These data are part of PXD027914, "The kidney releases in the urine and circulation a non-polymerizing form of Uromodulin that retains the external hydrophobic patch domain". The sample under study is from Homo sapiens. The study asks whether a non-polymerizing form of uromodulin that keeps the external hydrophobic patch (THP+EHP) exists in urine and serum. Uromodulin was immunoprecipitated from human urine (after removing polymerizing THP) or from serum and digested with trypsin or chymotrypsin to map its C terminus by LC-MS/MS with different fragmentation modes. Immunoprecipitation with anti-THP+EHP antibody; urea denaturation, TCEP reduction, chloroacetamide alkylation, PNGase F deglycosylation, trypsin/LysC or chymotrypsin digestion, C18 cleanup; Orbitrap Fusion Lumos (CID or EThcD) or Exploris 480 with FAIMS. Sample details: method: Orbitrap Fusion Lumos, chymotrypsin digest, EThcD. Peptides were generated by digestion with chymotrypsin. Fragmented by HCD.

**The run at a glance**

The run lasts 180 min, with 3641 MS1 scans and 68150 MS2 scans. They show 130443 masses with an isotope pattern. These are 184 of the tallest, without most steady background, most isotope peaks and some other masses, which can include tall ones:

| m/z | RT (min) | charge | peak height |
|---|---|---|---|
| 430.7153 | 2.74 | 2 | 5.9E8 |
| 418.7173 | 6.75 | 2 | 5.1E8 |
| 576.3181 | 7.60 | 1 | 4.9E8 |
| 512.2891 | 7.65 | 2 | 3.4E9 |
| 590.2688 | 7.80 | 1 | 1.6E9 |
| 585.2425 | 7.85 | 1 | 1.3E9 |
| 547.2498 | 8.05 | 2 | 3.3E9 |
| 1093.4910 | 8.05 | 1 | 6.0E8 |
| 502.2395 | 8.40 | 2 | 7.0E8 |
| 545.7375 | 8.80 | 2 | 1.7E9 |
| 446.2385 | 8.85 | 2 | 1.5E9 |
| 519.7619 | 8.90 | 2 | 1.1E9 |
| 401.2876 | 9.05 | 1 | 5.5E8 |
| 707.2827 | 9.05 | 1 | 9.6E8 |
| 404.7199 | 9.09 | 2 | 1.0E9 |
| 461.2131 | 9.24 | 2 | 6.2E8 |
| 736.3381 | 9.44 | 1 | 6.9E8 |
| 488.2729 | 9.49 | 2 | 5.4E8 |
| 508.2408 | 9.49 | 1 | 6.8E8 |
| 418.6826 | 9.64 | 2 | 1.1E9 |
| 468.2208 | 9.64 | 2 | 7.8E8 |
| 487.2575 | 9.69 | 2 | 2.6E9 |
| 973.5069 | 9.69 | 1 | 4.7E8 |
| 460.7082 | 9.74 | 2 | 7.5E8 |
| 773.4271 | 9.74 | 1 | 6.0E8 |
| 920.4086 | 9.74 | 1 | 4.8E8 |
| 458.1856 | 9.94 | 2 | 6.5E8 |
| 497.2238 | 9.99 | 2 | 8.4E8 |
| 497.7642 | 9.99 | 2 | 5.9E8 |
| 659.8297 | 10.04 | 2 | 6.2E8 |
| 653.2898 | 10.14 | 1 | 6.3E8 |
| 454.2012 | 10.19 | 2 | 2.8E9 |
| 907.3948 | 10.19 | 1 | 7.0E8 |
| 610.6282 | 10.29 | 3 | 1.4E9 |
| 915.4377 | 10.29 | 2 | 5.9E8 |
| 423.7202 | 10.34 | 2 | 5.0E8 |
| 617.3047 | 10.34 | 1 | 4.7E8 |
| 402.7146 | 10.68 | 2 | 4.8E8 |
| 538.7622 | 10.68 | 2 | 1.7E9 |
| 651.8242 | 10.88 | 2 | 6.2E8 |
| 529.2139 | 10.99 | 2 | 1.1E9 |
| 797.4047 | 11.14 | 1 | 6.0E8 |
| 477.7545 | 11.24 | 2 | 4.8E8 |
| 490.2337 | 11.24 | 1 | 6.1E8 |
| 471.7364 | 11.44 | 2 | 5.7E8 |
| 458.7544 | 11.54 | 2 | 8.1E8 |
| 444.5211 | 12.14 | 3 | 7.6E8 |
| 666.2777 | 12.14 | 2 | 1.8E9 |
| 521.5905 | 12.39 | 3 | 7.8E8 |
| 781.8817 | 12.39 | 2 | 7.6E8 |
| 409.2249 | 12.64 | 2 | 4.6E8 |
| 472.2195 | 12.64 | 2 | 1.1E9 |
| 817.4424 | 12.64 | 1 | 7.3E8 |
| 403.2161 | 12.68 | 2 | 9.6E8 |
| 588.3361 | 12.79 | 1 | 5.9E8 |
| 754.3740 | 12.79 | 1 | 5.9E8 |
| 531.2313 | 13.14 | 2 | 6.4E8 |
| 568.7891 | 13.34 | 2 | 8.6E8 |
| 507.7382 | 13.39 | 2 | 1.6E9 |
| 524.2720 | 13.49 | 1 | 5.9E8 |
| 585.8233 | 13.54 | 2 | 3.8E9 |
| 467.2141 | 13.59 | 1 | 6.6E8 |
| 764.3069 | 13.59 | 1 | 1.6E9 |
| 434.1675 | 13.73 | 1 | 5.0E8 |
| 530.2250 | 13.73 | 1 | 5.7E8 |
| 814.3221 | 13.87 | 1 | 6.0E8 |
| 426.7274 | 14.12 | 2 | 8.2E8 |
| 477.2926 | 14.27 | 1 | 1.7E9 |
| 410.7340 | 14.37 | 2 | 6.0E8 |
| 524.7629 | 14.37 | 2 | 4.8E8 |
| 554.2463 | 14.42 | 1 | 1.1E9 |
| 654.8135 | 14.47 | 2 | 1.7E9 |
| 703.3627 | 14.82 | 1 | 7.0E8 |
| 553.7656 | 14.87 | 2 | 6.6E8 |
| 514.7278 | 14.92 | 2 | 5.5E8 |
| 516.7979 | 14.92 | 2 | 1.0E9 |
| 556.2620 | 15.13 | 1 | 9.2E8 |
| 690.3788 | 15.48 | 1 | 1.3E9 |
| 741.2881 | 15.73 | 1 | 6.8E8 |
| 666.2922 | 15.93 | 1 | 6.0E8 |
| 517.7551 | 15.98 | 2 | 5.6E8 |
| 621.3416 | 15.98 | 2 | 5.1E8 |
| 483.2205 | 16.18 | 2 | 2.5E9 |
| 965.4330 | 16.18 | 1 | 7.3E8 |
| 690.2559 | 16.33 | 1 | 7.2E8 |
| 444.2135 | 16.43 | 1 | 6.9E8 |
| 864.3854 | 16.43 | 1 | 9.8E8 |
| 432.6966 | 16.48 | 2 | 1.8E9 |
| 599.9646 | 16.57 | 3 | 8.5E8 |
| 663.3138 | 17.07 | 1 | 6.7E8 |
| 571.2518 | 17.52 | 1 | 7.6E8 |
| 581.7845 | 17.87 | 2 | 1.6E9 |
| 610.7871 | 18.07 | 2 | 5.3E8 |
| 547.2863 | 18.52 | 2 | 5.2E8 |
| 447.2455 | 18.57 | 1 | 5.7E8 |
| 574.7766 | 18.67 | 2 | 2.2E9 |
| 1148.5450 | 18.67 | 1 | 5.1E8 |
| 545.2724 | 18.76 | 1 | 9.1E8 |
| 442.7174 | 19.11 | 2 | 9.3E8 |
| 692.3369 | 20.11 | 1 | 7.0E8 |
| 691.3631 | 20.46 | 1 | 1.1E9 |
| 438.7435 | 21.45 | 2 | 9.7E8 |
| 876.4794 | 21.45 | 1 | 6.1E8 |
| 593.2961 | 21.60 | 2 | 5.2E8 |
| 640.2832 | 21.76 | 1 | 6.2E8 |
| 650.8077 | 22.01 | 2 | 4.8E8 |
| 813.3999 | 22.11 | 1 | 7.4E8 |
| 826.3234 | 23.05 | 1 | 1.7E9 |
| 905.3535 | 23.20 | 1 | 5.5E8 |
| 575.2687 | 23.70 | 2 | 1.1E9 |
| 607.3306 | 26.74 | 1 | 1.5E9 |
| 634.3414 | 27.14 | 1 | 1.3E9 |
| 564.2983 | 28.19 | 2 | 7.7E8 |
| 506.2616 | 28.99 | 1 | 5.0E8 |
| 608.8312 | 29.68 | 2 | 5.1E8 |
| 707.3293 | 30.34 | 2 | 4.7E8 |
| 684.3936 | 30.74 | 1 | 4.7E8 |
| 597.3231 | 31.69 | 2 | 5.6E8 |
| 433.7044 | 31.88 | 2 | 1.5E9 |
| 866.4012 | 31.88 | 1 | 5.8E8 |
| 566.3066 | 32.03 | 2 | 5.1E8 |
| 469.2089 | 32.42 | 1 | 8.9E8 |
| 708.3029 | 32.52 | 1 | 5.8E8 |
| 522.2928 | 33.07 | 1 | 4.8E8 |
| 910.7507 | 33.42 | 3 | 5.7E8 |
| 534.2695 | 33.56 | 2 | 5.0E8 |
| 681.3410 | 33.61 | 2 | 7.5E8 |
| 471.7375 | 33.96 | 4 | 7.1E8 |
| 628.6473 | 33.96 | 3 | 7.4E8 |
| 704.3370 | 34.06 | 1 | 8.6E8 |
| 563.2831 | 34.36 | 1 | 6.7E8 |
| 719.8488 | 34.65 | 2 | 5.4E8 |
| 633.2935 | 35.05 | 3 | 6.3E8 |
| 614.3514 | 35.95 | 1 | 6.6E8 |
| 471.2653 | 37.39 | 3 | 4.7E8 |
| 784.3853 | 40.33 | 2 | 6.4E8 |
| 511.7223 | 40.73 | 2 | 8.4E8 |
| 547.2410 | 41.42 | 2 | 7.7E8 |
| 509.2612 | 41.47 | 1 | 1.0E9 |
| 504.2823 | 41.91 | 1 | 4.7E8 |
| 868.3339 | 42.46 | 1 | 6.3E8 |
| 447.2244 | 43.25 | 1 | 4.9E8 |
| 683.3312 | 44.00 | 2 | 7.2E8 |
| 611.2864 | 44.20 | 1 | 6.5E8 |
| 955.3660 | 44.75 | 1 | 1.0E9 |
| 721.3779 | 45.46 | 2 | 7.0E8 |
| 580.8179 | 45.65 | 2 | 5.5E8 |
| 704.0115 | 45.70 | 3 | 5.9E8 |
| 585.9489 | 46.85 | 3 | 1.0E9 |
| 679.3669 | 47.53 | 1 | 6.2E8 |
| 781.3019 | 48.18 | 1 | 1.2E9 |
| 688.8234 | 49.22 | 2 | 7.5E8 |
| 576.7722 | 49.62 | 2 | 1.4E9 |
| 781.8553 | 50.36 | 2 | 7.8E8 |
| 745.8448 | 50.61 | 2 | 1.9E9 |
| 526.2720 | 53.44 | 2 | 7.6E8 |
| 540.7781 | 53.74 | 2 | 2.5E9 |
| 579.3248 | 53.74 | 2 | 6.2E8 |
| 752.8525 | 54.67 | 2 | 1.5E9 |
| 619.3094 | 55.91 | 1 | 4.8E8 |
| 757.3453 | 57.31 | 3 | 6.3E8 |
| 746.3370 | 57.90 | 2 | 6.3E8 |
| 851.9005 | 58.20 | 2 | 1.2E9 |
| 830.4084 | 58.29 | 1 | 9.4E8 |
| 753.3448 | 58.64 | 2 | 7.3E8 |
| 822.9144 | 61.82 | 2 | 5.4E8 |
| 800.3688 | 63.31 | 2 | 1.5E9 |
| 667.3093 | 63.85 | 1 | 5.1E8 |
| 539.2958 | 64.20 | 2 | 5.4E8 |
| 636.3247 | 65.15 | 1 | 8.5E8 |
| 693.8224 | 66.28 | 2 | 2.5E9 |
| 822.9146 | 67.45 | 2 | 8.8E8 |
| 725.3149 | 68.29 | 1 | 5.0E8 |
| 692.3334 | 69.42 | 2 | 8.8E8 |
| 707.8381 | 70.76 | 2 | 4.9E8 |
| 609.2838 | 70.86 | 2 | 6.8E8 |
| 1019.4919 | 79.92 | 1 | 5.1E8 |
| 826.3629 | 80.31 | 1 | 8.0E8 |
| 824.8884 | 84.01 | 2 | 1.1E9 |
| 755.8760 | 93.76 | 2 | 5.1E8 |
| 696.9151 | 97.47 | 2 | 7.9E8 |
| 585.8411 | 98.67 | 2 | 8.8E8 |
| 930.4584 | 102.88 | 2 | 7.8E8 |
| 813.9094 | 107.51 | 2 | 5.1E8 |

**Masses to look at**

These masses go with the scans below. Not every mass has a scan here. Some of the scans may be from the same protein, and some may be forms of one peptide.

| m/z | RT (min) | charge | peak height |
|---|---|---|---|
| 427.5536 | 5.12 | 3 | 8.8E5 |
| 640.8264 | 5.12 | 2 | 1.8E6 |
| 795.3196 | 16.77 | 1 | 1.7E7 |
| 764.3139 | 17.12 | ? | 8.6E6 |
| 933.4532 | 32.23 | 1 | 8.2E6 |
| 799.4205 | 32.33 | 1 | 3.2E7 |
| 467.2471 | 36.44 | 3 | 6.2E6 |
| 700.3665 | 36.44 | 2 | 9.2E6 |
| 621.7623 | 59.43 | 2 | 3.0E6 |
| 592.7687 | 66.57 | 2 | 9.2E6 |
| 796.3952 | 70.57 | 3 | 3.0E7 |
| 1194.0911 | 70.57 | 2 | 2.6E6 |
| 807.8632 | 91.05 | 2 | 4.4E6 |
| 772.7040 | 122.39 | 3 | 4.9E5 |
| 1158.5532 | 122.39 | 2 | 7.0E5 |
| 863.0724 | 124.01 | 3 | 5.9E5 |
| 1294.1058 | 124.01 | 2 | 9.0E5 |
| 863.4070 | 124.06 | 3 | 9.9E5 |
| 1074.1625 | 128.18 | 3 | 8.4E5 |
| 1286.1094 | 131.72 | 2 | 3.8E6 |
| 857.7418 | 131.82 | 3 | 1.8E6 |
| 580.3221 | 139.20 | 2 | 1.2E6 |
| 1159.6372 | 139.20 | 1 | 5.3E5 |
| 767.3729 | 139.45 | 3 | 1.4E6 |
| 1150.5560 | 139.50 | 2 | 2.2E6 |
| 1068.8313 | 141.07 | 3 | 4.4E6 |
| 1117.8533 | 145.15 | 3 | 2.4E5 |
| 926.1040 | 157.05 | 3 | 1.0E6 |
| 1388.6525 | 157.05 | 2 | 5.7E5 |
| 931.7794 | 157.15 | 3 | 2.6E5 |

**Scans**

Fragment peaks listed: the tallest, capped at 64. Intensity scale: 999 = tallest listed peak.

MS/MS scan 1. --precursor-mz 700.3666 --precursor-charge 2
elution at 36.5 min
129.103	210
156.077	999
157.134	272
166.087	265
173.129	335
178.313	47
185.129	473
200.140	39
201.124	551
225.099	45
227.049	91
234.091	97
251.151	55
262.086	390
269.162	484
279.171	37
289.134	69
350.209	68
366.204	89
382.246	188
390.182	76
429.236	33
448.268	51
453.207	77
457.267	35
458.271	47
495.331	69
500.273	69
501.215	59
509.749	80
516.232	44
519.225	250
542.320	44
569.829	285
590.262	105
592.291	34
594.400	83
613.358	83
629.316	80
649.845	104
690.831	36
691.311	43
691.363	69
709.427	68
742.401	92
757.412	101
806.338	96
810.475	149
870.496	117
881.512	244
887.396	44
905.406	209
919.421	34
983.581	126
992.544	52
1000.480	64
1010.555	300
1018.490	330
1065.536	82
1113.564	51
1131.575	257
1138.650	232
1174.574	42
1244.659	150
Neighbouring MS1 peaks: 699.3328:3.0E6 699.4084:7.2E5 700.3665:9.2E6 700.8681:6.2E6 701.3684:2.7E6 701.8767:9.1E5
Assignments:
  156.077 y_1
  234.091 a_2
  251.151 y_2-H2O
  262.086 b_2
  269.162 y_2
  289.134 int C(cam)K
  382.246 y_3
  390.182 b_3
  429.236 int TDVI
  453.207 b_8(2+)
  495.331 y_4
  501.215 b_4-H2O
  509.749 b_9(2+)
  519.225 b_4
  569.829 y_10(2+)
  590.262 b_5
  594.400 y_5
  649.845 y_11(2+)
  691.311 b_6
  691.363 precursor-H2O(2+)
  709.427 y_6
  806.338 b_7
  810.475 y_7
  881.512 y_8
  887.396 b_8-H2O
  905.406 b_8
  992.544 y_9-H2O
  1000.480 b_9-H2O
  1010.555 y_9
  1018.490 b_9
  1113.564 b_10-H2O
  1131.575 b_10
  1138.650 y_10
  1244.659 b_11
First choice: TC(cam)KEATDVIIIH
Certainty: high, 99%

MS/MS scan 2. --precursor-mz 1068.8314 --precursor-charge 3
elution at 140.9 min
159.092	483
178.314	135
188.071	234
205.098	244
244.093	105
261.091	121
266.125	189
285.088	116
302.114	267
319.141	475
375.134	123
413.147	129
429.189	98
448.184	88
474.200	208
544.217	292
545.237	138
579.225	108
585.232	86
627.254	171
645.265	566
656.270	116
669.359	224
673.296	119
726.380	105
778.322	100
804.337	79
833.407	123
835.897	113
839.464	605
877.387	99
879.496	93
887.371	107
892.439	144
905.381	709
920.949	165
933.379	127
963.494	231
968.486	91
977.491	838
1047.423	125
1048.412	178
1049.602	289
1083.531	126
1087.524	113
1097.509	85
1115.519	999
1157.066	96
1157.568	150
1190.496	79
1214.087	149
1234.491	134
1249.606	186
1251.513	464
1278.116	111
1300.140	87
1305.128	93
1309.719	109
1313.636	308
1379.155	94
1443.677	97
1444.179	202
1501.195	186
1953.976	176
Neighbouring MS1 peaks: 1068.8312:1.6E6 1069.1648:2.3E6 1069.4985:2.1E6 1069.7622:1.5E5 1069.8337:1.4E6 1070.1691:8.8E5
Assignments:
  159.092 W immonium
  205.098 y_1
  244.093 int DQ
  261.091 int ME
  266.125 b_3
  302.114 y_2-NH3
  319.141 y_2
  375.134 int MEN
  429.189 b_4
  448.184 y_3
  474.200 int PDFN
  544.217 b_5
  545.237 int PDFNA
  579.225 y_4
  627.254 b_6-H2O
  645.265 b_6
  669.359 int PKSDQI
  778.322 y_7
  835.897 b_15(2+)
  877.387 a_8
  887.371 b_8-H2O
  892.439 b_16(2+)
  905.381 b_8
  920.949 b_17(2+)
  968.486 b_18-H2O(2+)
  977.491 b_18(2+)
  1083.531 b_20(2+)
  1087.524 a_10
  1097.509 b_10-H2O
  1115.519 b_10
  1157.066 b_21(2+)
  1157.568 b_21(2+) 13C
  1214.087 b_22(2+)
  1234.491 y_11-NH3
  1249.606 b_23(2+)
  1251.513 y_11
  1278.116 b_24(2+)
  1305.128 b_25-NH3(2+)
  1313.636 b_25(2+)
  1379.155 b_26(2+)
  1443.677 b_27(2+)
  1444.179 b_27(2+) 13C
  1953.976 b_18
First choice: AGHYDTPYPLPKSDQIGLPDFNAGAMENW
Certainty: high, 99%

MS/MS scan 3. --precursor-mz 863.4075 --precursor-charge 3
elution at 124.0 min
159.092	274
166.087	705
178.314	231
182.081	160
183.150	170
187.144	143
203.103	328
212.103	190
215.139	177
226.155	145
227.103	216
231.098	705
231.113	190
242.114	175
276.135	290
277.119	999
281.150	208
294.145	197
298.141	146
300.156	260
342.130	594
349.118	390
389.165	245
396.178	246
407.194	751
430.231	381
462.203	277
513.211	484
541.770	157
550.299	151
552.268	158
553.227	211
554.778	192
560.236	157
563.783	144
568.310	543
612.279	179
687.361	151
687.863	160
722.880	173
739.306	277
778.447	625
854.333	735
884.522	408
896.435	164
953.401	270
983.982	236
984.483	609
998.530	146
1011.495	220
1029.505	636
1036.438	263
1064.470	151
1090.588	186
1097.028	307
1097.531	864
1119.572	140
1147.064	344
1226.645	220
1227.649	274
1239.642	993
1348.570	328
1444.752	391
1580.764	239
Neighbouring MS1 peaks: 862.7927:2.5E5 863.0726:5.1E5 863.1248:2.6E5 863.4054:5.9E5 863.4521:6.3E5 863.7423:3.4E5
Assignments:
  159.092 W immonium
  166.087 y_1
  242.114 int GPS
  277.119 y_2-H2O
  342.130 int PED
  349.118 b_3
  396.178 y_3
  462.203 b_4
  513.211 int DPNW
  552.268 int PLPED
  553.227 int PEDPN
  554.778 b_11-H2O(2+)
  563.783 b_11(2+)
  568.310 int PKGPST
  612.279 int PNWN(deam)V
  739.306 int PEDPNW
  896.435 b_17(2+)
  1011.495 b_10-H2O
  1029.505 b_10
  1239.642 b_12
  1348.570 y_11
  1580.764 b_15
First choice: SNM(ox)LPKGPSTPLPEDPNWN(deam)VTEF via the M+1 peak
Certainty: medium, 75%
Other contenders: SNM(ox)LPKGPSTPLPEDPN(deam)WNVTEF via the M+1 peak - very low, 15%

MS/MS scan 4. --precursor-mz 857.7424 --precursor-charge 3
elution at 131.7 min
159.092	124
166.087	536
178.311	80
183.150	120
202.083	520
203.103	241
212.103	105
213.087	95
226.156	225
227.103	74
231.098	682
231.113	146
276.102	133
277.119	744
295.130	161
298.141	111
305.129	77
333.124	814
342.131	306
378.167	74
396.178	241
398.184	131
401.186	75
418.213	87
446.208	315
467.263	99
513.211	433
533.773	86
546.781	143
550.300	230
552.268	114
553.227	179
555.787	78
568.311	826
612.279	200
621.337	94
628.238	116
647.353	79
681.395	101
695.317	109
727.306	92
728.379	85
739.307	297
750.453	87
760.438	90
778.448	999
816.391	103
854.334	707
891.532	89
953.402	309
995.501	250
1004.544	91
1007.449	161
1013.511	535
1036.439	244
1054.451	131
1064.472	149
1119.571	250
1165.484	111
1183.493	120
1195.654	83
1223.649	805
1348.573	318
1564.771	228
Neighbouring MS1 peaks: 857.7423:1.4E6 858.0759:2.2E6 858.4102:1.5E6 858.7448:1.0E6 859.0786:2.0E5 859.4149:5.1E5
Assignments:
  159.092 W immonium
  166.087 y_1
  202.083 b_2
  203.103 int TE-CO
  212.103 int PN
  213.087 int DP
  226.156 int PK
  227.103 int PE
  231.098 int TE
  277.119 y_2-H2O
  295.130 y_2
  305.129 a_3
  333.124 b_3
  342.131 int PED
  378.167 y_3-H2O
  396.178 y_3
  398.184 int PNW
  401.186 int WN(deam)V
  418.213 a_4
  446.208 b_4
  467.263 int PKGPS
  513.211 int DPNW
  546.781 b_11-H2O(2+)
  552.268 int PLPED
  553.227 int PEDPN
  555.787 b_11(2+)
  568.311 int PKGPST
  612.279 int PNWN(deam)V
  728.379 b_7
  739.307 int PEDPNW
  995.501 b_10-H2O
  1007.449 y_8
  1013.511 b_10
  1195.654 a_12
  1223.649 b_12
  1348.573 y_11
  1564.771 b_15
First choice: SNMLPKGPSTPLPEDPNWN(deam)VTEF
Certainty: low, 50%
Other contenders: SNMLPKGPSTPLPEDPN(deam)WNVTEF - low, 45%
Localization is not certain.

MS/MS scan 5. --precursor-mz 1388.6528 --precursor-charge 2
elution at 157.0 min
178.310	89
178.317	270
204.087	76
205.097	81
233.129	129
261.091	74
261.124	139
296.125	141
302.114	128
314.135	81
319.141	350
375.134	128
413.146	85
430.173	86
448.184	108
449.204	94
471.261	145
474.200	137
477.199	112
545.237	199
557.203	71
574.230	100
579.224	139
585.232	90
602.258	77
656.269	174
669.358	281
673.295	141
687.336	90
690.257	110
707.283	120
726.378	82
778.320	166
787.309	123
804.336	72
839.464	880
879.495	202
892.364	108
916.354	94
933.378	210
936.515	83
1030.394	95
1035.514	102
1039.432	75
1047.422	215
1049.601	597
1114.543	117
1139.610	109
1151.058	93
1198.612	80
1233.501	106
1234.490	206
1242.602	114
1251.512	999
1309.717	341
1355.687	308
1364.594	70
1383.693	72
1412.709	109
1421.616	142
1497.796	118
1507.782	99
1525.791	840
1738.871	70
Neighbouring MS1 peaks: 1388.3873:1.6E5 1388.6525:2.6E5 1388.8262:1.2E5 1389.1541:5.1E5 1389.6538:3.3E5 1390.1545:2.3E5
Compared with scan 2, the neutral mass is about 428.18 Da lighter. The peaks in common include that scan's y_1, y_2, y_3, y_4, y_7 and y_11. Shifted by that mass, divided by the ion's charge: scan 2's b_8 to 477.199 (b_4 here), b_10 to 687.336 (b_6 here), b_18 to 1525.791 (b_14 here), b_23(2+) to 1035.514 (b_19(2+) here).
Assignments:
  205.097 y_1
  233.129 int PY-CO
  261.091 int ME
  261.124 int PY
  296.125 b_3-H2O
  302.114 y_2-NH3
  314.135 b_3
  319.141 y_2
  375.134 int MEN
  430.173 y_3-H2O
  448.184 y_3
  449.204 a_4
  471.261 int PYPL
  474.200 int PDFN
  477.199 b_4
  545.237 int PDFNA
  579.224 y_4
  602.258 int PDFNAG
  669.358 int PKSDQI
  687.336 b_6
  690.257 y_6-NH3
  707.283 y_6
  778.320 y_7
  892.364 y_8
  1035.514 b_19(2+)
  1039.432 y_9
  1114.543 b_10
  1233.501 y_11-H2O
  1234.490 y_11-NH3
  1242.602 b_11
  1251.512 y_11
  1355.687 b_12
  1364.594 y_12
  1412.709 b_13
  1421.616 y_13
  1497.796 a_14
  1507.782 b_14-H2O
  1525.791 b_14
First choice: DTPYPLPKSDQIGLPDFNAGAMENW
Certainty: high, 99%

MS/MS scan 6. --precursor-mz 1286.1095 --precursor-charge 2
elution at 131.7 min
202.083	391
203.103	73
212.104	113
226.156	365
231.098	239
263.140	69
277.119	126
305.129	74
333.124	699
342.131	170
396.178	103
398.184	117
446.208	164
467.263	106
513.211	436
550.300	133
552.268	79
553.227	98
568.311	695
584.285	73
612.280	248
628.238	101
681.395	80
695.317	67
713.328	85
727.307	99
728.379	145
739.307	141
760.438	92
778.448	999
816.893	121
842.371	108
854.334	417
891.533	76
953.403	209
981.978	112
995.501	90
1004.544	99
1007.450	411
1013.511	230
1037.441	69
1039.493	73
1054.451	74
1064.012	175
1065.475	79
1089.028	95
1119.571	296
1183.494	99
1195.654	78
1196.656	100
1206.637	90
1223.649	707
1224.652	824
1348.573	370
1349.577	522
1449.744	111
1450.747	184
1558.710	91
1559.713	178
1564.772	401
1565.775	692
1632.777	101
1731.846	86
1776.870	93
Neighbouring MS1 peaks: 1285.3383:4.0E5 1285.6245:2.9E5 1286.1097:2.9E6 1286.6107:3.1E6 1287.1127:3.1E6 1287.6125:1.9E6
Assignments:
  202.083 b_2
  277.119 y_2-H2O
  305.129 a_3
  333.124 b_3
  342.131 int PED
  396.178 y_3
  446.208 b_4
  467.263 int PKGPS
  513.211 int PN(deam)WN
  552.268 int PLPED
  568.311 int PKGPST
  612.280 int PN(deam)WNV
  713.328 int PN(deam)WNVT
  728.379 b_7
  981.978 b_18(2+)
  995.501 b_10-H2O
  1007.450 y_8
  1013.511 b_10
  1195.654 a_12
  1196.656 a_12 13C
  1223.649 b_12
  1224.652 b_12 13C
  1348.573 y_11
  1349.577 y_11 13C
  1449.744 b_14
  1450.747 b_14 13C
  1558.710 y_13
  1564.772 b_15
  1565.775 b_15 13C
First choice: SNMLPKGPSTPLPEDPN(deam)WNVTEF
Certainty: medium, 65%
Other contenders: SNMLPKGPSTPLPEDPNWN(deam)VTEF - very low, 35%
Localization is not certain.

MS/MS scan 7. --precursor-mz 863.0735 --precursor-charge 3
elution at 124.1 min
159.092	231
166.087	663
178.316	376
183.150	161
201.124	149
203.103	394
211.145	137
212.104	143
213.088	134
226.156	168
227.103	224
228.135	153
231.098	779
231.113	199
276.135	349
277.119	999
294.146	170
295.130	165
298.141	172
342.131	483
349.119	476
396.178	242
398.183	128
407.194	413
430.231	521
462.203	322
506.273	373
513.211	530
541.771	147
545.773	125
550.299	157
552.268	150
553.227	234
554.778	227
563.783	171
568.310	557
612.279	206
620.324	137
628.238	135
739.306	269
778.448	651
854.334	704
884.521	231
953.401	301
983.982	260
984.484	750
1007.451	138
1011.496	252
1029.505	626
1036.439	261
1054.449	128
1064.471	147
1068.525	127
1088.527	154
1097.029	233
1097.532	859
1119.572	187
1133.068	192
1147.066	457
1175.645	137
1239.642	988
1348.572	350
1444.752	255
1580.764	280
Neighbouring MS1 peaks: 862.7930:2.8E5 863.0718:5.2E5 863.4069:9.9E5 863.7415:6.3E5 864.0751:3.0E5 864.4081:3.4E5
Assignments:
  159.092 W immonium
  166.087 y_1
  277.119 y_2-H2O
  295.130 y_2
  342.131 int PED
  349.119 b_3
  396.178 y_3
  462.203 b_4
  513.211 int PN(deam)WN
  552.268 int PLPED
  554.778 b_11-H2O(2+)
  563.783 b_11(2+)
  568.310 int PKGPST
  612.279 int PN(deam)WNV
  620.324 b_12(2+)
  1007.451 y_8
  1011.496 b_10-H2O
  1029.505 b_10
  1175.645 b_12-CH4SO
  1239.642 b_12
  1348.572 y_11
  1580.764 b_15
First choice: SNM(ox)LPKGPSTPLPEDPN(deam)WNVTEF
Certainty: low, 45%
Other contenders: SNM(ox)LPKGPSTPLPEDPNWN(deam)VTEF - low, 45%
Localization is not certain.

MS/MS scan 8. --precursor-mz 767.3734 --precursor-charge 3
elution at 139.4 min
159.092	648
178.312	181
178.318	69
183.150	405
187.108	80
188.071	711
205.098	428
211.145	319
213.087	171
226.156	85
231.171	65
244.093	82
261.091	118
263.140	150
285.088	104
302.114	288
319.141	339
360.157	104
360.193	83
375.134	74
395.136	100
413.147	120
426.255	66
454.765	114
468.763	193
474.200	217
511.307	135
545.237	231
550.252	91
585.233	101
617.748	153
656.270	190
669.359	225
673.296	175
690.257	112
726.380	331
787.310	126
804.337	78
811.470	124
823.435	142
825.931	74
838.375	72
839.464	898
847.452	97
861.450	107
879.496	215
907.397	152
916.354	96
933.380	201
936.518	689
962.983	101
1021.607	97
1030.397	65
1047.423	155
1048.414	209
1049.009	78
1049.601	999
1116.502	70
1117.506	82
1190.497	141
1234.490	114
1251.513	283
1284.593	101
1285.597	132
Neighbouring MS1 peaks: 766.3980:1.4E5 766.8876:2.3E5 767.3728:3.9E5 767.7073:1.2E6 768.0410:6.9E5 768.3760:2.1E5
Compared with scan 5, this peptide measures about 476.19 Da lighter. Recurring here: scan 5's y_1, y_2 and y_11. Shifted by that mass: scan 5's b_6 to 211.145 (b_2 here), b_12 to 879.496 (b_8 here), b_13 to 936.518 (b_9 here), b_14 to 1049.601 (b_10 here).
Assignments:
  159.092 W immonium
  183.150 a_2
  205.098 y_1
  211.145 b_2
  213.087 int PD
  226.156 int PK
  244.093 int DQ
  261.091 int ME
  302.114 y_2-NH3
  319.141 y_2
  360.157 int PDF
  375.134 int MEN
  468.763 b_9(2+)
  474.200 int PDFN
  545.237 int PDFNA
  669.359 int PKSDQI
  690.257 y_6-NH3
  825.931 b_16(2+)
  861.450 b_17(2+)
  879.496 b_8
  936.518 b_9
  1021.607 a_10
  1049.601 b_10
  1234.490 y_11-NH3
  1251.513 y_11
First choice: PLPKSDQIGLPDFNAGAMENW
Certainty: fairly high, 90%

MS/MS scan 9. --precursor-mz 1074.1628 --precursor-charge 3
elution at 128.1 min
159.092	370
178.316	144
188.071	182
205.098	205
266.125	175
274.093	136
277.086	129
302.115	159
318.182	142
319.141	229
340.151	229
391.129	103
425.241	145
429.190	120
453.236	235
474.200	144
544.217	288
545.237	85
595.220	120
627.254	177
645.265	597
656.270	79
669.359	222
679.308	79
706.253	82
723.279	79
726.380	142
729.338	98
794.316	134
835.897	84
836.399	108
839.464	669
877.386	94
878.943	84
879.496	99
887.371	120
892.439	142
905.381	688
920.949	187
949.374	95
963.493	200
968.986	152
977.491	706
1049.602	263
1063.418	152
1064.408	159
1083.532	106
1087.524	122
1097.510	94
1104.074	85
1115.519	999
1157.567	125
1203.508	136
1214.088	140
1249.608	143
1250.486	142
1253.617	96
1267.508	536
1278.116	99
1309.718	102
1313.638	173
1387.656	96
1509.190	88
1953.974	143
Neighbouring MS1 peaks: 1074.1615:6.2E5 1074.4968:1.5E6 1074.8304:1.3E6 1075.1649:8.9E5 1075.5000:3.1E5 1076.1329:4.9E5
Against scan 2, the neutral mass is about 15.99 Da heavier. The peaks in common include that scan's b_18(2+), b_20(2+), b_22(2+), b_23(2+), b_24(2+), b_25(2+), y_1 and y_2. Moved by the same mass: scan 2's y_4 to 595.220, y_7 to 794.316, y_11 to 1267.508.
Assignments:
  159.092 W immonium
  205.098 y_1
  266.125 b_3
  277.086 int M(ox)E
  302.115 y_2-NH3
  319.141 y_2
  391.129 int M(ox)EN
  429.190 b_4
  474.200 int PDFN
  544.217 b_5
  545.237 int PDFNA
  595.220 y_4
  627.254 b_6-H2O
  645.265 b_6
  669.359 int PKSDQI
  706.253 y_6-NH3
  723.279 y_6
  794.316 y_7
  835.897 b_15(2+)
  836.399 b_15(2+) 13C
  877.386 a_8
  887.371 b_8-H2O
  892.439 b_16(2+)
  905.381 b_8
  920.949 b_17(2+)
  968.986 b_18-NH3(2+)
  977.491 b_18(2+)
  1083.532 b_20(2+)
  1087.524 a_10
  1097.510 b_10-H2O
  1115.519 b_10
  1203.508 y_11-CH4SO
  1214.088 b_22(2+)
  1249.608 b_23(2+)
  1250.486 y_11-NH3
  1267.508 y_11
  1278.116 b_24(2+)
  1313.638 b_25(2+)
  1387.656 y_25-H2O(2+)
  1953.974 b_18
First choice: AGHYDTPYPLPKSDQIGLPDFNAGAM(ox)ENW
Certainty: high, 99%

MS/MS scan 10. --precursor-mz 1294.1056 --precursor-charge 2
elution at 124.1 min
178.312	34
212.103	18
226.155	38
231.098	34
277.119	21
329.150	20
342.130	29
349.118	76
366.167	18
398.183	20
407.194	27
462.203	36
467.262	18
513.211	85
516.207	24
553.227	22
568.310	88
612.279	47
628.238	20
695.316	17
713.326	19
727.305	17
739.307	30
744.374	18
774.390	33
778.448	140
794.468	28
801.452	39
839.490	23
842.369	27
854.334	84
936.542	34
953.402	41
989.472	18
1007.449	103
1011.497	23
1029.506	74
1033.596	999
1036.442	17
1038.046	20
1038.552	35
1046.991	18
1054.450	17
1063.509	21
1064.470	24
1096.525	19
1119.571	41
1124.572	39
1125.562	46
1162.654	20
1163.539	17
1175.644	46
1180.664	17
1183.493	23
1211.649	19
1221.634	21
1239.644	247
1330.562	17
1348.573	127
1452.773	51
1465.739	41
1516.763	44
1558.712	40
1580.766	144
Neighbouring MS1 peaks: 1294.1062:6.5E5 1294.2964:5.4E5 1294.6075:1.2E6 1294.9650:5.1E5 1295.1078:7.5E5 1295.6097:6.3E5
Assignments:
  277.119 y_2-H2O
  342.130 int PED
  349.118 b_3
  398.183 int PNW
  462.203 b_4
  467.262 int PKGPS
  513.211 int DPNW
  553.227 int PEDPN
  568.310 int PKGPST
  612.279 int PNWN(deam)V
  713.326 int PNWN(deam)VT
  739.307 int PEDPNW
  744.374 b_7
  989.472 b_18(2+)
  1007.449 y_8
  1011.497 b_10-H2O
  1029.506 b_10
  1046.991 b_19(2+)
  1063.509 y_19(2+)
  1096.525 b_20(2+)
  1175.644 b_12-CH4SO
  1211.649 a_12
  1221.634 b_12-H2O
  1239.644 b_12
  1330.562 y_11-H2O
  1348.573 y_11
  1465.739 b_14
  1516.763 b_15-CH4SO
  1558.712 y_13
  1580.766 b_15
First choice: SNM(ox)LPKGPSTPLPEDPNWN(deam)VTEF
Certainty: medium, 75%
Other contenders: SNM(ox)LPKGPSTPLPEDPN(deam)WNVTEF - very low, 15%
Localization is not certain.

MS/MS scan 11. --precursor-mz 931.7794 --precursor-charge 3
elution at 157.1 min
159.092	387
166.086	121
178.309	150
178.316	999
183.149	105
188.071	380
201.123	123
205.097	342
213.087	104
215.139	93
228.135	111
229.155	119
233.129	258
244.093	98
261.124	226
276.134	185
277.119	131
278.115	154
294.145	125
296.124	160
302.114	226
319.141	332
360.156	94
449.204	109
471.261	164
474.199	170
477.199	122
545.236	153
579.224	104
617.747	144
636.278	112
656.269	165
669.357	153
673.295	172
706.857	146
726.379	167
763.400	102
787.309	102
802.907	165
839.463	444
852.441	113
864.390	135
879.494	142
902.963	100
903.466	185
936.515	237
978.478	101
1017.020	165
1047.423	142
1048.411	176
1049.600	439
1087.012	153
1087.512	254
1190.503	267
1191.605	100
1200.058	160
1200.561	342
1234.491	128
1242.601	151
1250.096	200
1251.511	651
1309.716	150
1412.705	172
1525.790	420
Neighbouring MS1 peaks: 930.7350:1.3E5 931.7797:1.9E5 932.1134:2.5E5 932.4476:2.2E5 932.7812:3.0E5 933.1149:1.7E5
Assignments:
  159.092 W immonium
  205.097 y_1
  296.124 b_3-H2O
  302.114 y_2-NH3
  319.141 y_2
  360.156 int PDF
  449.204 a_4
  471.261 int PYPL
  474.199 int PDFN
  477.199 b_4
  545.236 int PDFNA
  669.357 int PKSDQI
  706.857 b_13(2+)
  763.400 b_14(2+)
  1242.601 b_11
  1412.705 b_13
  1525.790 b_14
First choice: DTPYPLPKSDQIGLPDFNAGAM(ox)ENW via the M+1 peak
Certainty: low, 60%
Other contenders: DTPYPLPKSDQIGLP(ox)DFNAGAMENW via the M+1 peak - very low, 25%
Localization is not certain.

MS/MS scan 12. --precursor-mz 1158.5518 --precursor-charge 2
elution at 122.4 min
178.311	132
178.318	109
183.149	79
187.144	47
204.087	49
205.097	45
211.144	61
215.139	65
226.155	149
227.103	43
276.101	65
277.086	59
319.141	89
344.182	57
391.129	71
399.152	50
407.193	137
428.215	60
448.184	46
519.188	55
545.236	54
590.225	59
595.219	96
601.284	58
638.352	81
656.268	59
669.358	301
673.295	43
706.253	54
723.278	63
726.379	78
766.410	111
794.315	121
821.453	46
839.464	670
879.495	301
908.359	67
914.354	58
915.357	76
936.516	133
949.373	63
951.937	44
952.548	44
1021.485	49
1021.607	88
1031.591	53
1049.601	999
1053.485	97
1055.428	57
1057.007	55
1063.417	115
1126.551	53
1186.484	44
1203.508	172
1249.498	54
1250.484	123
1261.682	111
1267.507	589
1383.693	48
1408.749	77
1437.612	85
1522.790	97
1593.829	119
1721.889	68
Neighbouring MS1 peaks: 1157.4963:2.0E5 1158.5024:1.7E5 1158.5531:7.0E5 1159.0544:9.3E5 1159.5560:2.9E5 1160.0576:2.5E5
Against scan 8, the neutral mass is about 15.99 Da heavier. Shared peaks include scan 8's b_2, b_8, b_9, b_10, y_1 and y_2. Shifted by that mass: scan 8's y_11 to 1267.507.
Assignments:
  183.149 a_2
  205.097 y_1
  211.144 b_2
  226.155 int PK
  276.101 int GAM(ox)
  277.086 int M(ox)E
  319.141 y_2
  391.129 int M(ox)EN
  428.215 int PKSD
  448.184 y_3
  545.236 int PDFNA
  595.219 y_4
  638.352 b_6
  669.358 int PKSDQI
  706.253 y_6-NH3
  723.278 y_6
  766.410 b_7
  794.315 y_7
  879.495 b_8
  908.359 y_8
  936.516 b_9
  1021.485 y_19-CH4SO(2+)
  1021.607 a_10
  1031.591 b_10-H2O
  1049.601 b_10
  1053.485 y_19(2+)
  1055.428 y_9
  1126.551 precursor-CH4SO(2+)
  1203.508 y_11-CH4SO
  1249.498 y_11-H2O
  1250.484 y_11-NH3
  1261.682 b_12
  1267.507 y_11
  1408.749 b_13
  1437.612 y_13
  1522.790 b_14
  1593.829 b_15
  1721.889 b_17
First choice: PLPKSDQIGLPDFNAGAM(ox)ENW
Certainty: high, 99%

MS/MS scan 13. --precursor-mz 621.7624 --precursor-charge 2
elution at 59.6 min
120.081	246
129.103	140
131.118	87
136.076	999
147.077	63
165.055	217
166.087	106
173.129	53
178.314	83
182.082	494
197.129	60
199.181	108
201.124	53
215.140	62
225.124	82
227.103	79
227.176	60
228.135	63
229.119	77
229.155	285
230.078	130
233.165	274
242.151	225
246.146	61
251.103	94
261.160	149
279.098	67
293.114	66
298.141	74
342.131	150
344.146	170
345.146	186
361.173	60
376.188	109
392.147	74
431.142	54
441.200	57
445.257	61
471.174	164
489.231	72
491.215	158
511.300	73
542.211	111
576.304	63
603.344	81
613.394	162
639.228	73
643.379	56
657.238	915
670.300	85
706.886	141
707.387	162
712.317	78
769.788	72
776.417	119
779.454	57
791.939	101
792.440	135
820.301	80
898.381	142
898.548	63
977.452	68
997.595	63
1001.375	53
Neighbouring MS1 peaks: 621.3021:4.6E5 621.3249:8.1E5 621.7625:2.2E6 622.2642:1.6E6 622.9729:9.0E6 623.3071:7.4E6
Assignments:
  136.076 Y immonium
  182.082 y_1
  228.135 b_2
  342.131 int PED
  345.146 y_2
  471.174 int PEDE
  542.211 int PEDEA
  898.381 b_8
First choice: VQPEDEAEYY
Certainty: low, 40%
Other contenders: LQPEDEADYY - very low, 15%
More than one peptide fits the precursor and some of the fragments.

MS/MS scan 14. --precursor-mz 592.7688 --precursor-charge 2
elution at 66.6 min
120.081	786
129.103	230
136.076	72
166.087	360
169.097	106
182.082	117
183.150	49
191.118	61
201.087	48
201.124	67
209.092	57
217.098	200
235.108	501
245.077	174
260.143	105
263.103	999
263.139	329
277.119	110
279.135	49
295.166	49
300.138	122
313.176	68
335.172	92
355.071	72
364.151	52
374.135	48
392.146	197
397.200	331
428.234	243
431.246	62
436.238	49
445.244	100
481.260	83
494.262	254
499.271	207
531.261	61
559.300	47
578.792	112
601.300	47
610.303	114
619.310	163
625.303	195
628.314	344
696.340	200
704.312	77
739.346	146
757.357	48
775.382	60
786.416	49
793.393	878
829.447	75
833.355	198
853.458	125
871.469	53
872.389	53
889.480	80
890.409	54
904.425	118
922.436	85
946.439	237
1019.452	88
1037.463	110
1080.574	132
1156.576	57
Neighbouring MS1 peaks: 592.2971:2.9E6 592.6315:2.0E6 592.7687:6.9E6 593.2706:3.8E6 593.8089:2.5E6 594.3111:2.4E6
Assignments:
  120.081 F immonium
  166.087 y_1
  169.097 int PA
  201.087 int AE
  235.108 a_2
  245.077 int DE
  260.143 int MK
  263.103 b_2
  277.119 y_2-H2O
  300.138 int PAM
  364.151 a_3
  374.135 b_3-H2O
  392.146 b_3
  397.200 y_7(2+)
  428.234 int PAMK
  494.262 y_4
  499.271 int PAMKA
  625.303 y_5
  628.314 int PAMKAE
  696.340 y_6
  775.382 y_7-H2O
  793.393 y_7
  890.409 b_8
  904.425 y_8-H2O
  922.436 y_8
  1019.452 b_9
  1037.463 y_9
First choice: FDEPAMKAEF
Certainty: high, 99%

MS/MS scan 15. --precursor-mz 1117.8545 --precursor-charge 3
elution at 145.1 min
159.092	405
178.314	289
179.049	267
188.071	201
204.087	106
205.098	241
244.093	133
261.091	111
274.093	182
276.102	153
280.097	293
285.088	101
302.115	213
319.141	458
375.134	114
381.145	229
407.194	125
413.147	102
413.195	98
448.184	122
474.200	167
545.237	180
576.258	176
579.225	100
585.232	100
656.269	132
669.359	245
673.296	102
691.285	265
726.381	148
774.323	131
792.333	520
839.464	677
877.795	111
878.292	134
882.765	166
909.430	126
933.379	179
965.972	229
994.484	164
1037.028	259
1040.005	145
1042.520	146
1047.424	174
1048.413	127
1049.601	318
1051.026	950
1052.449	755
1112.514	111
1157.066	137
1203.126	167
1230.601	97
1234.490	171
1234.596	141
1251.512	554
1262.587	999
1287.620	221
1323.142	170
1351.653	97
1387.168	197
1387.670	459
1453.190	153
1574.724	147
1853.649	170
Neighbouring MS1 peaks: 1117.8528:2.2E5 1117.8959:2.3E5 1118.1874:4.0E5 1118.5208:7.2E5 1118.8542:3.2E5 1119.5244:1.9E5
Against scan 2, the neutral mass is about 147.07 Da heavier. Recurring here: scan 2's y_1, y_2, y_3, y_4 and y_11. Moved by the same mass: that scan's b_3 to 413.195 (b_4 here), b_4 to 576.258 (b_5 here), b_5 to 691.285 (b_6 here), b_6 to 792.333 (b_7 here), b_8 to 1052.449 (b_9 here).
Assignments:
  159.092 W immonium
  205.098 y_1
  244.093 int DQ
  261.091 int ME
  302.115 y_2-NH3
  319.141 y_2
  375.134 int MEN
  413.195 b_4
  448.184 y_3
  474.200 int PDFN
  545.237 int PDFNA
  576.258 b_5
  579.225 y_4
  669.359 int PKSDQI
  691.285 b_6
  774.323 b_7-H2O
  792.333 b_7
  909.430 b_16(2+)
  965.972 b_17(2+)
  994.484 b_18(2+)
  1042.520 b_19-NH3(2+)
  1051.026 b_19(2+)
  1052.449 b_9
  1157.066 b_21(2+)
  1230.601 b_22(2+)
  1234.490 y_11-NH3
  1234.596 a_11
  1251.512 y_11
  1262.587 b_11
  1287.620 b_23(2+)
  1323.142 b_24(2+)
  1351.653 b_25(2+)
  1387.168 b_26(2+)
  1387.670 b_26(2+) 13C
First choice: FAGHYDTPYPLPKSDQIGLPDFNAGAMENW
Certainty: high, 99%

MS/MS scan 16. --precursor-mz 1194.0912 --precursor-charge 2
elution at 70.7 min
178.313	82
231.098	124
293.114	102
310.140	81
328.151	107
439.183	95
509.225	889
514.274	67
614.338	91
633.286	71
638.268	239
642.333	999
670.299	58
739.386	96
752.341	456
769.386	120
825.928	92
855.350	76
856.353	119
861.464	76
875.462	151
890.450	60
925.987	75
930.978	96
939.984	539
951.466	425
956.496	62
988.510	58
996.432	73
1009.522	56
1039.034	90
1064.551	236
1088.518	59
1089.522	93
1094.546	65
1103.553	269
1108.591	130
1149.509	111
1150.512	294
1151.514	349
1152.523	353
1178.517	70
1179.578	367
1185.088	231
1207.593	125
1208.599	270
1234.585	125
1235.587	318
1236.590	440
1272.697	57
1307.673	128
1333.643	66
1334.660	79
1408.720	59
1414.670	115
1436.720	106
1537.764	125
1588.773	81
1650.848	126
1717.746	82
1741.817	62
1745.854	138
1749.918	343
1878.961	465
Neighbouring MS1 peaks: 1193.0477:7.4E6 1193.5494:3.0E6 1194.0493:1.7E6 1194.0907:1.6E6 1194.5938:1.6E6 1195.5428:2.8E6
Assignments:
  231.098 int TE
  293.114 y_2-H2O
  310.140 int PPD
  328.151 int EPT
  509.225 y_4
  514.274 b_6
  614.338 a_7
  638.268 y_5
  642.333 b_7
  739.386 b_8
  769.386 b_15(2+)
  825.928 b_16(2+)
  875.462 b_17(2+)
  930.978 b_18-H2O(2+)
  939.984 b_18(2+)
  951.466 b_10
  988.510 b_19(2+)
  1039.034 b_20(2+)
  1064.551 b_11
  1094.546 b_21-H2O(2+)
  1103.553 b_21(2+)
  1179.578 b_12
  1185.088 precursor-H2O(2+)
  1208.599 y_10
  1307.673 b_13
  1408.720 b_14
  1436.720 y_12
  1537.764 b_15
  1650.848 b_16
  1745.854 y_15
  1749.918 b_17
  1878.961 b_18
First choice: RGVGGSQPPDIDKTELVEPTEY
Certainty: high, 99%

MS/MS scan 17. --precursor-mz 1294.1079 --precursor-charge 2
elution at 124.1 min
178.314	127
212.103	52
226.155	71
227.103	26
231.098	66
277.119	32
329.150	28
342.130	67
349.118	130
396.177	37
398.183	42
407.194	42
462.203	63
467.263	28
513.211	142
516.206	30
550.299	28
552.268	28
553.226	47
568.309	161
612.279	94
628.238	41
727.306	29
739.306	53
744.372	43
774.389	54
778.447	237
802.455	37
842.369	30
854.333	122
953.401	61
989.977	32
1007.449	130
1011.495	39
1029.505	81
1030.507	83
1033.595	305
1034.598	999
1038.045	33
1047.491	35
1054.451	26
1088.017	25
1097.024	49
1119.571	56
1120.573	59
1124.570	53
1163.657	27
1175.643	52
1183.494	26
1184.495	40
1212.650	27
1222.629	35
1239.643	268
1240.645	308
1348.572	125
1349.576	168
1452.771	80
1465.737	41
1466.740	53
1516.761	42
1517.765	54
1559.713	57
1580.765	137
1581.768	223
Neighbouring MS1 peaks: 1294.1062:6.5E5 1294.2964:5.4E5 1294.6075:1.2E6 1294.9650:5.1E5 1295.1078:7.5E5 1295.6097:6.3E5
Assignments:
  277.119 y_2-H2O
  342.130 int PED
  349.118 b_3
  396.177 y_3
  462.203 b_4
  467.263 int PKGPS
  513.211 int PN(deam)WN
  552.268 int PLPED
  568.309 int PKGPST
  612.279 int PN(deam)WNV
  744.372 b_7
  1007.449 y_8
  1011.495 b_10-H2O
  1029.505 b_10
  1030.507 b_10 13C
  1088.017 b_20-NH3(2+)
  1175.643 b_12-CH4SO
  1239.643 b_12
  1240.645 b_12 13C
  1348.572 y_11
  1349.576 y_11 13C
  1465.737 b_14
  1466.740 b_14 13C
  1516.761 b_15-CH4SO
  1517.765 b_15-CH4SO 13C
  1580.765 b_15
  1581.768 b_15 13C
First choice: SNM(ox)LPKGPSTPLPEDPN(deam)WNVTEF
Certainty: low, 55%
Other contenders: SNM(ox)LPKGPSTPLPEDPNWN(deam)VTEF - very low, 30%
Localization is not certain.

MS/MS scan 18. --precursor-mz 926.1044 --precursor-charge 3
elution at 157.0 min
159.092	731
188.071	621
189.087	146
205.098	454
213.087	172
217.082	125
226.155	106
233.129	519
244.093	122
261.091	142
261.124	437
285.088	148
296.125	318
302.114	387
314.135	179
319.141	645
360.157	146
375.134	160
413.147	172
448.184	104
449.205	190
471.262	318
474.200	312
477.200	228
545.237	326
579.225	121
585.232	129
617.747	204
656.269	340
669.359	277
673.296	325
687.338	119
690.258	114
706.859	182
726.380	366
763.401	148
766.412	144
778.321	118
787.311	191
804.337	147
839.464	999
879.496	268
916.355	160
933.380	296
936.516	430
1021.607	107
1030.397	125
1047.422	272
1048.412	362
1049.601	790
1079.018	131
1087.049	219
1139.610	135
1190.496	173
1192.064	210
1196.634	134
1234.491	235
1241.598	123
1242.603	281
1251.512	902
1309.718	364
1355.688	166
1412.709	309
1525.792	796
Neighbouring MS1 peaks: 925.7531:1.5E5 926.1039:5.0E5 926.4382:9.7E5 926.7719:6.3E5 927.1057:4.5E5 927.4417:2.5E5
Same neutral mass as scan 5, at another charge and at about the same time. Recurring here: that scan's b_13, b_14, y_1, y_2, y_3, y_4, y_7 and y_11.
Assignments:
  159.092 W immonium
  189.087 a_2
  205.098 y_1
  217.082 b_2
  296.125 b_3-H2O
  302.114 y_2-NH3
  314.135 b_3
  319.141 y_2
  360.157 int PDF
  375.134 int MEN
  448.184 y_3
  449.205 a_4
  471.262 int PYPL
  474.200 int PDFN
  477.200 b_4
  545.237 int PDFNA
  579.225 y_4
  669.359 int PKSDQI
  687.338 b_6
  690.258 y_6-NH3
  706.859 b_13(2+)
  763.401 b_14(2+)
  778.321 y_7
  1234.491 y_11-NH3
  1242.603 b_11
  1251.512 y_11
  1355.688 b_12
  1412.709 b_13
  1525.792 b_14
First choice: DTPYPLPKSDQIGLPDFNAGAMENW
Certainty: high, 99%

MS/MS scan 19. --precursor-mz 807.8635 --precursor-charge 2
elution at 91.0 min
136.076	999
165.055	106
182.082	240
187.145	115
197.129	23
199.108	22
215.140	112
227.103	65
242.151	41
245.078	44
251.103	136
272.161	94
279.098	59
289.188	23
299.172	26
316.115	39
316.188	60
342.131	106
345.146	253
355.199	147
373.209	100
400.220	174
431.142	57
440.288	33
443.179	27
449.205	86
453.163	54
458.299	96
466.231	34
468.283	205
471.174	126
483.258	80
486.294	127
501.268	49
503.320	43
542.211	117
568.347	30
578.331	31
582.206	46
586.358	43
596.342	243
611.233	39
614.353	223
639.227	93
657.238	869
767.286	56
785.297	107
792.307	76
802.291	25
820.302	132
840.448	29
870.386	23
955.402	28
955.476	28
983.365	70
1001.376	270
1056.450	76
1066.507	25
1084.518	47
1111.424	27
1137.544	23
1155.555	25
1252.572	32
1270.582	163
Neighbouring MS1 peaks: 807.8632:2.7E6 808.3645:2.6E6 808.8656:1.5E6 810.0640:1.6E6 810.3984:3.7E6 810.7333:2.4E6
Assignments:
  136.076 Y immonium
  182.082 y_1
  187.145 a_2
  197.129 b_2-H2O
  199.108 int PE-CO
  215.140 b_2
  227.103 int PE
  242.151 int LQ
  245.078 int ED
  251.103 int DY-CO
  272.161 int ITG
  279.098 int DY
  299.172 int GLQ
  316.115 int DEA
  316.188 b_3
  342.131 int PED
  345.146 y_2
  355.199 b_4-H2O
  373.209 b_4
  400.220 int TGLQ
  431.142 int DEAD
  458.299 a_5
  468.283 b_5-H2O
  471.174 int PEDE
  486.294 b_5
  542.211 int PEDEA
  586.358 a_6
  596.342 b_6-H2O
  614.353 b_6
  657.238 int PEDEAD
  840.448 b_8
  955.476 b_9
  983.365 y_8-H2O
  1001.376 y_8
  1066.507 b_10-H2O
  1084.518 b_10
  1111.424 y_9-H2O
  1137.544 b_11-H2O
  1155.555 b_11
  1252.572 b_12-H2O
  1270.582 b_12
First choice: TITGLQPEDEADYY
Certainty: high, 99%

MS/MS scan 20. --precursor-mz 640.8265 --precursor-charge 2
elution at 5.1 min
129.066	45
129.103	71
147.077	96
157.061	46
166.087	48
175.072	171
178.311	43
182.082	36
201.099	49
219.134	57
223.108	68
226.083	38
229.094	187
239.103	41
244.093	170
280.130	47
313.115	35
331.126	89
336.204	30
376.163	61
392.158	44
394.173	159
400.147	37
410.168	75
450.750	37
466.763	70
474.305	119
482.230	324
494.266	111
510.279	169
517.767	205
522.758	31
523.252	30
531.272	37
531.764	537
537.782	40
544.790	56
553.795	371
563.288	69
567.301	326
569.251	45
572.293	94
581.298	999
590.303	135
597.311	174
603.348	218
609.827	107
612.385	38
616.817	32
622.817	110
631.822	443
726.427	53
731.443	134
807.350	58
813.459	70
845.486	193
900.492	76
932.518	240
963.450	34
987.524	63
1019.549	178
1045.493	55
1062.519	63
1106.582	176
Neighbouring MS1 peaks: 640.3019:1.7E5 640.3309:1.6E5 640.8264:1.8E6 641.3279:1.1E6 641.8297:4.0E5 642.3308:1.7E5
Assignments:
  147.077 a_2
  157.061 b_2-H2O
  175.072 b_2
  219.134 y_2
  244.093 b_3-H2O
  331.126 b_4-H2O
  466.763 y_8(2+)
  474.305 y_4
  482.230 b_9(2+)
  510.279 y_9(2+)
  522.758 b_10-H2O(2+)
  523.252 b_10-NH3(2+)
  531.764 b_10(2+)
  544.790 y_10-H2O(2+)
  553.795 y_10(2+)
  572.293 b_11-H2O(2+)
  581.298 b_11(2+)
  597.311 y_11(2+)
  603.348 y_5
  631.822 precursor-H2O(2+)
  731.443 y_6
  807.350 b_8
  845.486 y_7
  932.518 y_8
  963.450 b_9
  1019.549 y_9
  1045.493 b_10-NH3
  1062.519 b_10
  1106.582 y_10
First choice: SSSSSNKERVVT
Certainty: high, 99%

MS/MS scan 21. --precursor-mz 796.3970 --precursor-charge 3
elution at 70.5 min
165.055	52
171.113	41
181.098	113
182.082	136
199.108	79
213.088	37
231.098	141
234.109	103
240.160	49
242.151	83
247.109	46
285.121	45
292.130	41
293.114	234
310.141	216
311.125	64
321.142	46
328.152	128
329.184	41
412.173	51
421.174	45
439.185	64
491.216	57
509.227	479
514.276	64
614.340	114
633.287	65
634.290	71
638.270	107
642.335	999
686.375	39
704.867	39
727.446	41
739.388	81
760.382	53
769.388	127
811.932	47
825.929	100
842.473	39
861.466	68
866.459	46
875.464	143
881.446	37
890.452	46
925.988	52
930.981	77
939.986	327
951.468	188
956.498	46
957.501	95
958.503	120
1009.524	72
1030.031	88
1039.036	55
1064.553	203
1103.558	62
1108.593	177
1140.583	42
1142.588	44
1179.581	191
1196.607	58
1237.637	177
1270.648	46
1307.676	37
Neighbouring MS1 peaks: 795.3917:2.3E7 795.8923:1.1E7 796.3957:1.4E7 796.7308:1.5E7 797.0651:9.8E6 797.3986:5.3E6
Same neutral mass as scan 16, in a different charge state and at about the same time. The peaks in common include that scan's b_15(2+), b_16(2+), b_17(2+), b_18(2+), b_20(2+), b_21(2+), y_4 and y_5.
Assignments:
  171.113 int PT-CO
  181.098 int PT-H2O
  182.082 y_1
  199.108 int PT
  213.088 int PD
  231.098 int TE
  293.114 y_2-H2O
  310.141 int PPD
  311.125 y_2
  328.152 int EPT
  412.173 y_3
  491.216 y_4-H2O
  509.227 y_4
  514.276 b_6
  614.340 a_7
  638.270 y_5
  642.335 b_7
  704.867 b_14(2+)
  739.388 b_8
  760.382 b_15-H2O(2+)
  769.388 b_15(2+)
  825.929 b_16(2+)
  866.459 b_17-H2O(2+)
  875.464 b_17(2+)
  930.981 b_18-H2O(2+)
  939.986 b_18(2+)
  951.468 b_10
  1030.031 b_20-H2O(2+)
  1039.036 b_20(2+)
  1064.553 b_11
  1103.558 b_21(2+)
  1179.581 b_12
  1307.676 b_13
First choice: RGVGGSQPPDIDKTELVEPTEY
Certainty: high, 99%

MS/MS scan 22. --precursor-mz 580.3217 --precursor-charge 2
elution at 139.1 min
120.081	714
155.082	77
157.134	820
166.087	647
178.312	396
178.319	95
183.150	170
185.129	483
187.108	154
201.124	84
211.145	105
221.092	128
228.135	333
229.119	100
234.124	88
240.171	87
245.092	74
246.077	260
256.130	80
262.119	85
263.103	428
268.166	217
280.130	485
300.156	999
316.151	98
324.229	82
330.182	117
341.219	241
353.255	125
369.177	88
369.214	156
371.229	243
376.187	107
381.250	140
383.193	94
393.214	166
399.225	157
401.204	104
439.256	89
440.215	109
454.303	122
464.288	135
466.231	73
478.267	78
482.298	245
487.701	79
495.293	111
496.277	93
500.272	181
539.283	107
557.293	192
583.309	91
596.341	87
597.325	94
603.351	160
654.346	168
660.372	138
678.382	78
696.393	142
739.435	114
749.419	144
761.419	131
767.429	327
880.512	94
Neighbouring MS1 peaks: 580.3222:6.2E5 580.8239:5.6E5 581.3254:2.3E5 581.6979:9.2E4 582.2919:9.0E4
Assignments:
  120.081 F immonium
  155.082 int GP
  157.134 a_2
  166.087 y_1
  183.150 int PI-CO
  185.129 b_2
  201.124 int VT
  211.145 int PI
  228.135 int LN
  229.119 int LN(deam)
  256.130 int TGP
  262.119 y_2-H2O
  263.103 y_2-NH3
  268.166 int GPI
  280.130 y_2
  300.156 b_3
  316.151 int N(deam)VT
  324.229 int PIL
  341.219 int ILN
  369.214 int TGPI
  371.229 a_4
  376.187 y_3-NH3
  381.250 int GPIL
  393.214 y_3
  399.225 b_4
  500.272 b_5
  539.283 b_6-H2O
  557.293 b_6
  603.351 y_5
  654.346 b_7
  660.372 y_6
  739.435 a_8
  749.419 b_8-H2O
  761.419 y_7
  767.429 b_8
  880.512 b_9
First choice: ALN(deam)VTGPILNF
Certainty: high, 99%

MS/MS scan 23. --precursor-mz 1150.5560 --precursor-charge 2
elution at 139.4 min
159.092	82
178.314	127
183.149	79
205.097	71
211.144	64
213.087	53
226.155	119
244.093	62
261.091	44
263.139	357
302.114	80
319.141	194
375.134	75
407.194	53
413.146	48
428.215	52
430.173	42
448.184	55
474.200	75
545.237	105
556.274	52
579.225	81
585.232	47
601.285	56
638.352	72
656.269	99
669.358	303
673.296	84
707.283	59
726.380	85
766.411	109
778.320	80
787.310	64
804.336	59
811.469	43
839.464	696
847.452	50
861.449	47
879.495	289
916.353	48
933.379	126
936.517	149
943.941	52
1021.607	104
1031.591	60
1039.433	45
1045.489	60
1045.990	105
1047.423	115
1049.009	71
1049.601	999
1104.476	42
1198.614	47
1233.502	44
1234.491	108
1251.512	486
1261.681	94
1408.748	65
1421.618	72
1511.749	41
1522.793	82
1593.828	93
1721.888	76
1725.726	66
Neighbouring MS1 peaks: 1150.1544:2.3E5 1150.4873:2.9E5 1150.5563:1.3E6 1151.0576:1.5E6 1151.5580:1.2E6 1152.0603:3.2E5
The same neutral mass as scan 8, in a different charge state and at about the same time. The peaks in common include that scan's b_2, b_8, b_9, b_10, b_17(2+), y_1, y_2 and y_11.
Assignments:
  159.092 W immonium
  183.149 a_2
  205.097 y_1
  211.144 b_2
  213.087 int PD
  226.155 int PK
  244.093 int DQ
  261.091 int ME
  302.114 y_2-NH3
  319.141 y_2
  375.134 int MEN
  428.215 int PKSD
  430.173 y_3-H2O
  448.184 y_3
  474.200 int PDFN
  545.237 int PDFNA
  556.274 int PKSDQ
  579.225 y_4
  638.352 b_6
  669.358 int PKSDQI
  707.283 y_6
  766.411 b_7
  778.320 y_7
  861.449 b_17(2+)
  879.495 b_8
  936.517 b_9
  1021.607 a_10
  1031.591 b_10-H2O
  1039.433 y_9
  1045.489 y_19(2+)
  1045.990 y_19(2+) 13C
  1049.601 b_10
  1233.502 y_11-H2O
  1234.491 y_11-NH3
  1251.512 y_11
  1261.681 b_12
  1408.748 b_13
  1421.618 y_13
  1522.793 b_14
  1593.828 b_15
  1721.888 b_17
First choice: PLPKSDQIGLPDFNAGAMENW
Certainty: high, 99%

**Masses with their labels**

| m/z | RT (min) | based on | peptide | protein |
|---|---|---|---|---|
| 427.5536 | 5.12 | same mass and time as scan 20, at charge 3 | SSSSSNKERVVT | ANPEP |
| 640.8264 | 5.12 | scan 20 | SSSSSNKERVVT | ANPEP |
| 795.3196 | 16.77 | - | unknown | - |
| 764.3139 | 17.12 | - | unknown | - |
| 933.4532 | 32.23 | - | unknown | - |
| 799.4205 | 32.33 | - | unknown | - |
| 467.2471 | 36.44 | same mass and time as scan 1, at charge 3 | TC(cam)KEATDVIIIH | ANPEP |
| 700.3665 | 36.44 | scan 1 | TC(cam)KEATDVIIIH | ANPEP |
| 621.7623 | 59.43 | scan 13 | VQPEDEAEYY (only a guess) | - |
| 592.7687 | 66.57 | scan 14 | FDEPAMKAEF | ANPEP |
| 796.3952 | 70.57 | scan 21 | RGVGGSQPPDIDKTELVEPTEY | ANPEP |
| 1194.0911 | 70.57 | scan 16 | RGVGGSQPPDIDKTELVEPTEY | ANPEP |
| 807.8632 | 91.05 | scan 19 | TITGLQPEDEADYY | IGLV10-54 |
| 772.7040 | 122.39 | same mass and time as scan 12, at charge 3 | PLPKSDQIGLPDFNAGAM(ox)ENW | ANPEP |
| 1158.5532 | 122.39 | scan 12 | PLPKSDQIGLPDFNAGAM(ox)ENW | ANPEP |
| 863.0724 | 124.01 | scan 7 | SNM(ox)LPKGPSTPLPEDPN(deam)WNVTEF (site uncertain) | ANPEP |
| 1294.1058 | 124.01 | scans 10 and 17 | SNM(ox)LPKGPSTPLPEDPNWN(deam)VTEF (site uncertain) | ANPEP |
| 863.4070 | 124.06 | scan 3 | SNM(ox)LPKGPSTPLPEDPNWN(deam)VTEF via the M+1 peak (uncertain) | ANPEP |
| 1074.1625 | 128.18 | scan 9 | AGHYDTPYPLPKSDQIGLPDFNAGAM(ox)ENW | ANPEP |
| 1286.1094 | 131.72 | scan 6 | SNMLPKGPSTPLPEDPN(deam)WNVTEF (site uncertain) | ANPEP |
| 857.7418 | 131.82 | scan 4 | SNMLPKGPSTPLPEDPNWN(deam)VTEF (site uncertain) | ANPEP |
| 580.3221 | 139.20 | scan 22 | ALN(deam)VTGPILNF | ANPEP |
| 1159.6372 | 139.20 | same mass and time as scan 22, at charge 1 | ALN(deam)VTGPILNF | ANPEP |
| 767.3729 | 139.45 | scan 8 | PLPKSDQIGLPDFNAGAMENW | ANPEP |
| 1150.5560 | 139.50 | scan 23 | PLPKSDQIGLPDFNAGAMENW | ANPEP |
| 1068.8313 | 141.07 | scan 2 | AGHYDTPYPLPKSDQIGLPDFNAGAMENW | ANPEP |
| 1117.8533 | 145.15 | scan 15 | FAGHYDTPYPLPKSDQIGLPDFNAGAMENW | ANPEP |
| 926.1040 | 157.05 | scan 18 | DTPYPLPKSDQIGLPDFNAGAMENW | ANPEP |
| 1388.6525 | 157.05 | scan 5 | DTPYPLPKSDQIGLPDFNAGAMENW | ANPEP |
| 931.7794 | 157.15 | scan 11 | DTPYPLPKSDQIGLPDFNAGAM(ox)ENW via the M+1 peak (site uncertain) | ANPEP |

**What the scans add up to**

- Scans 1, 2, 3, 4, 5, 6, 7, 8, 9, 10, 11, 12, 14, 15, 16, 17, 18, 20, 21, 22 and 23: 10 peptides of Aminopeptidase N (ANPEP, P15144). These scans cover residues 112-123, 140-161, 224-233, 247-269, 317-357 and 373-384 of its 967 residues.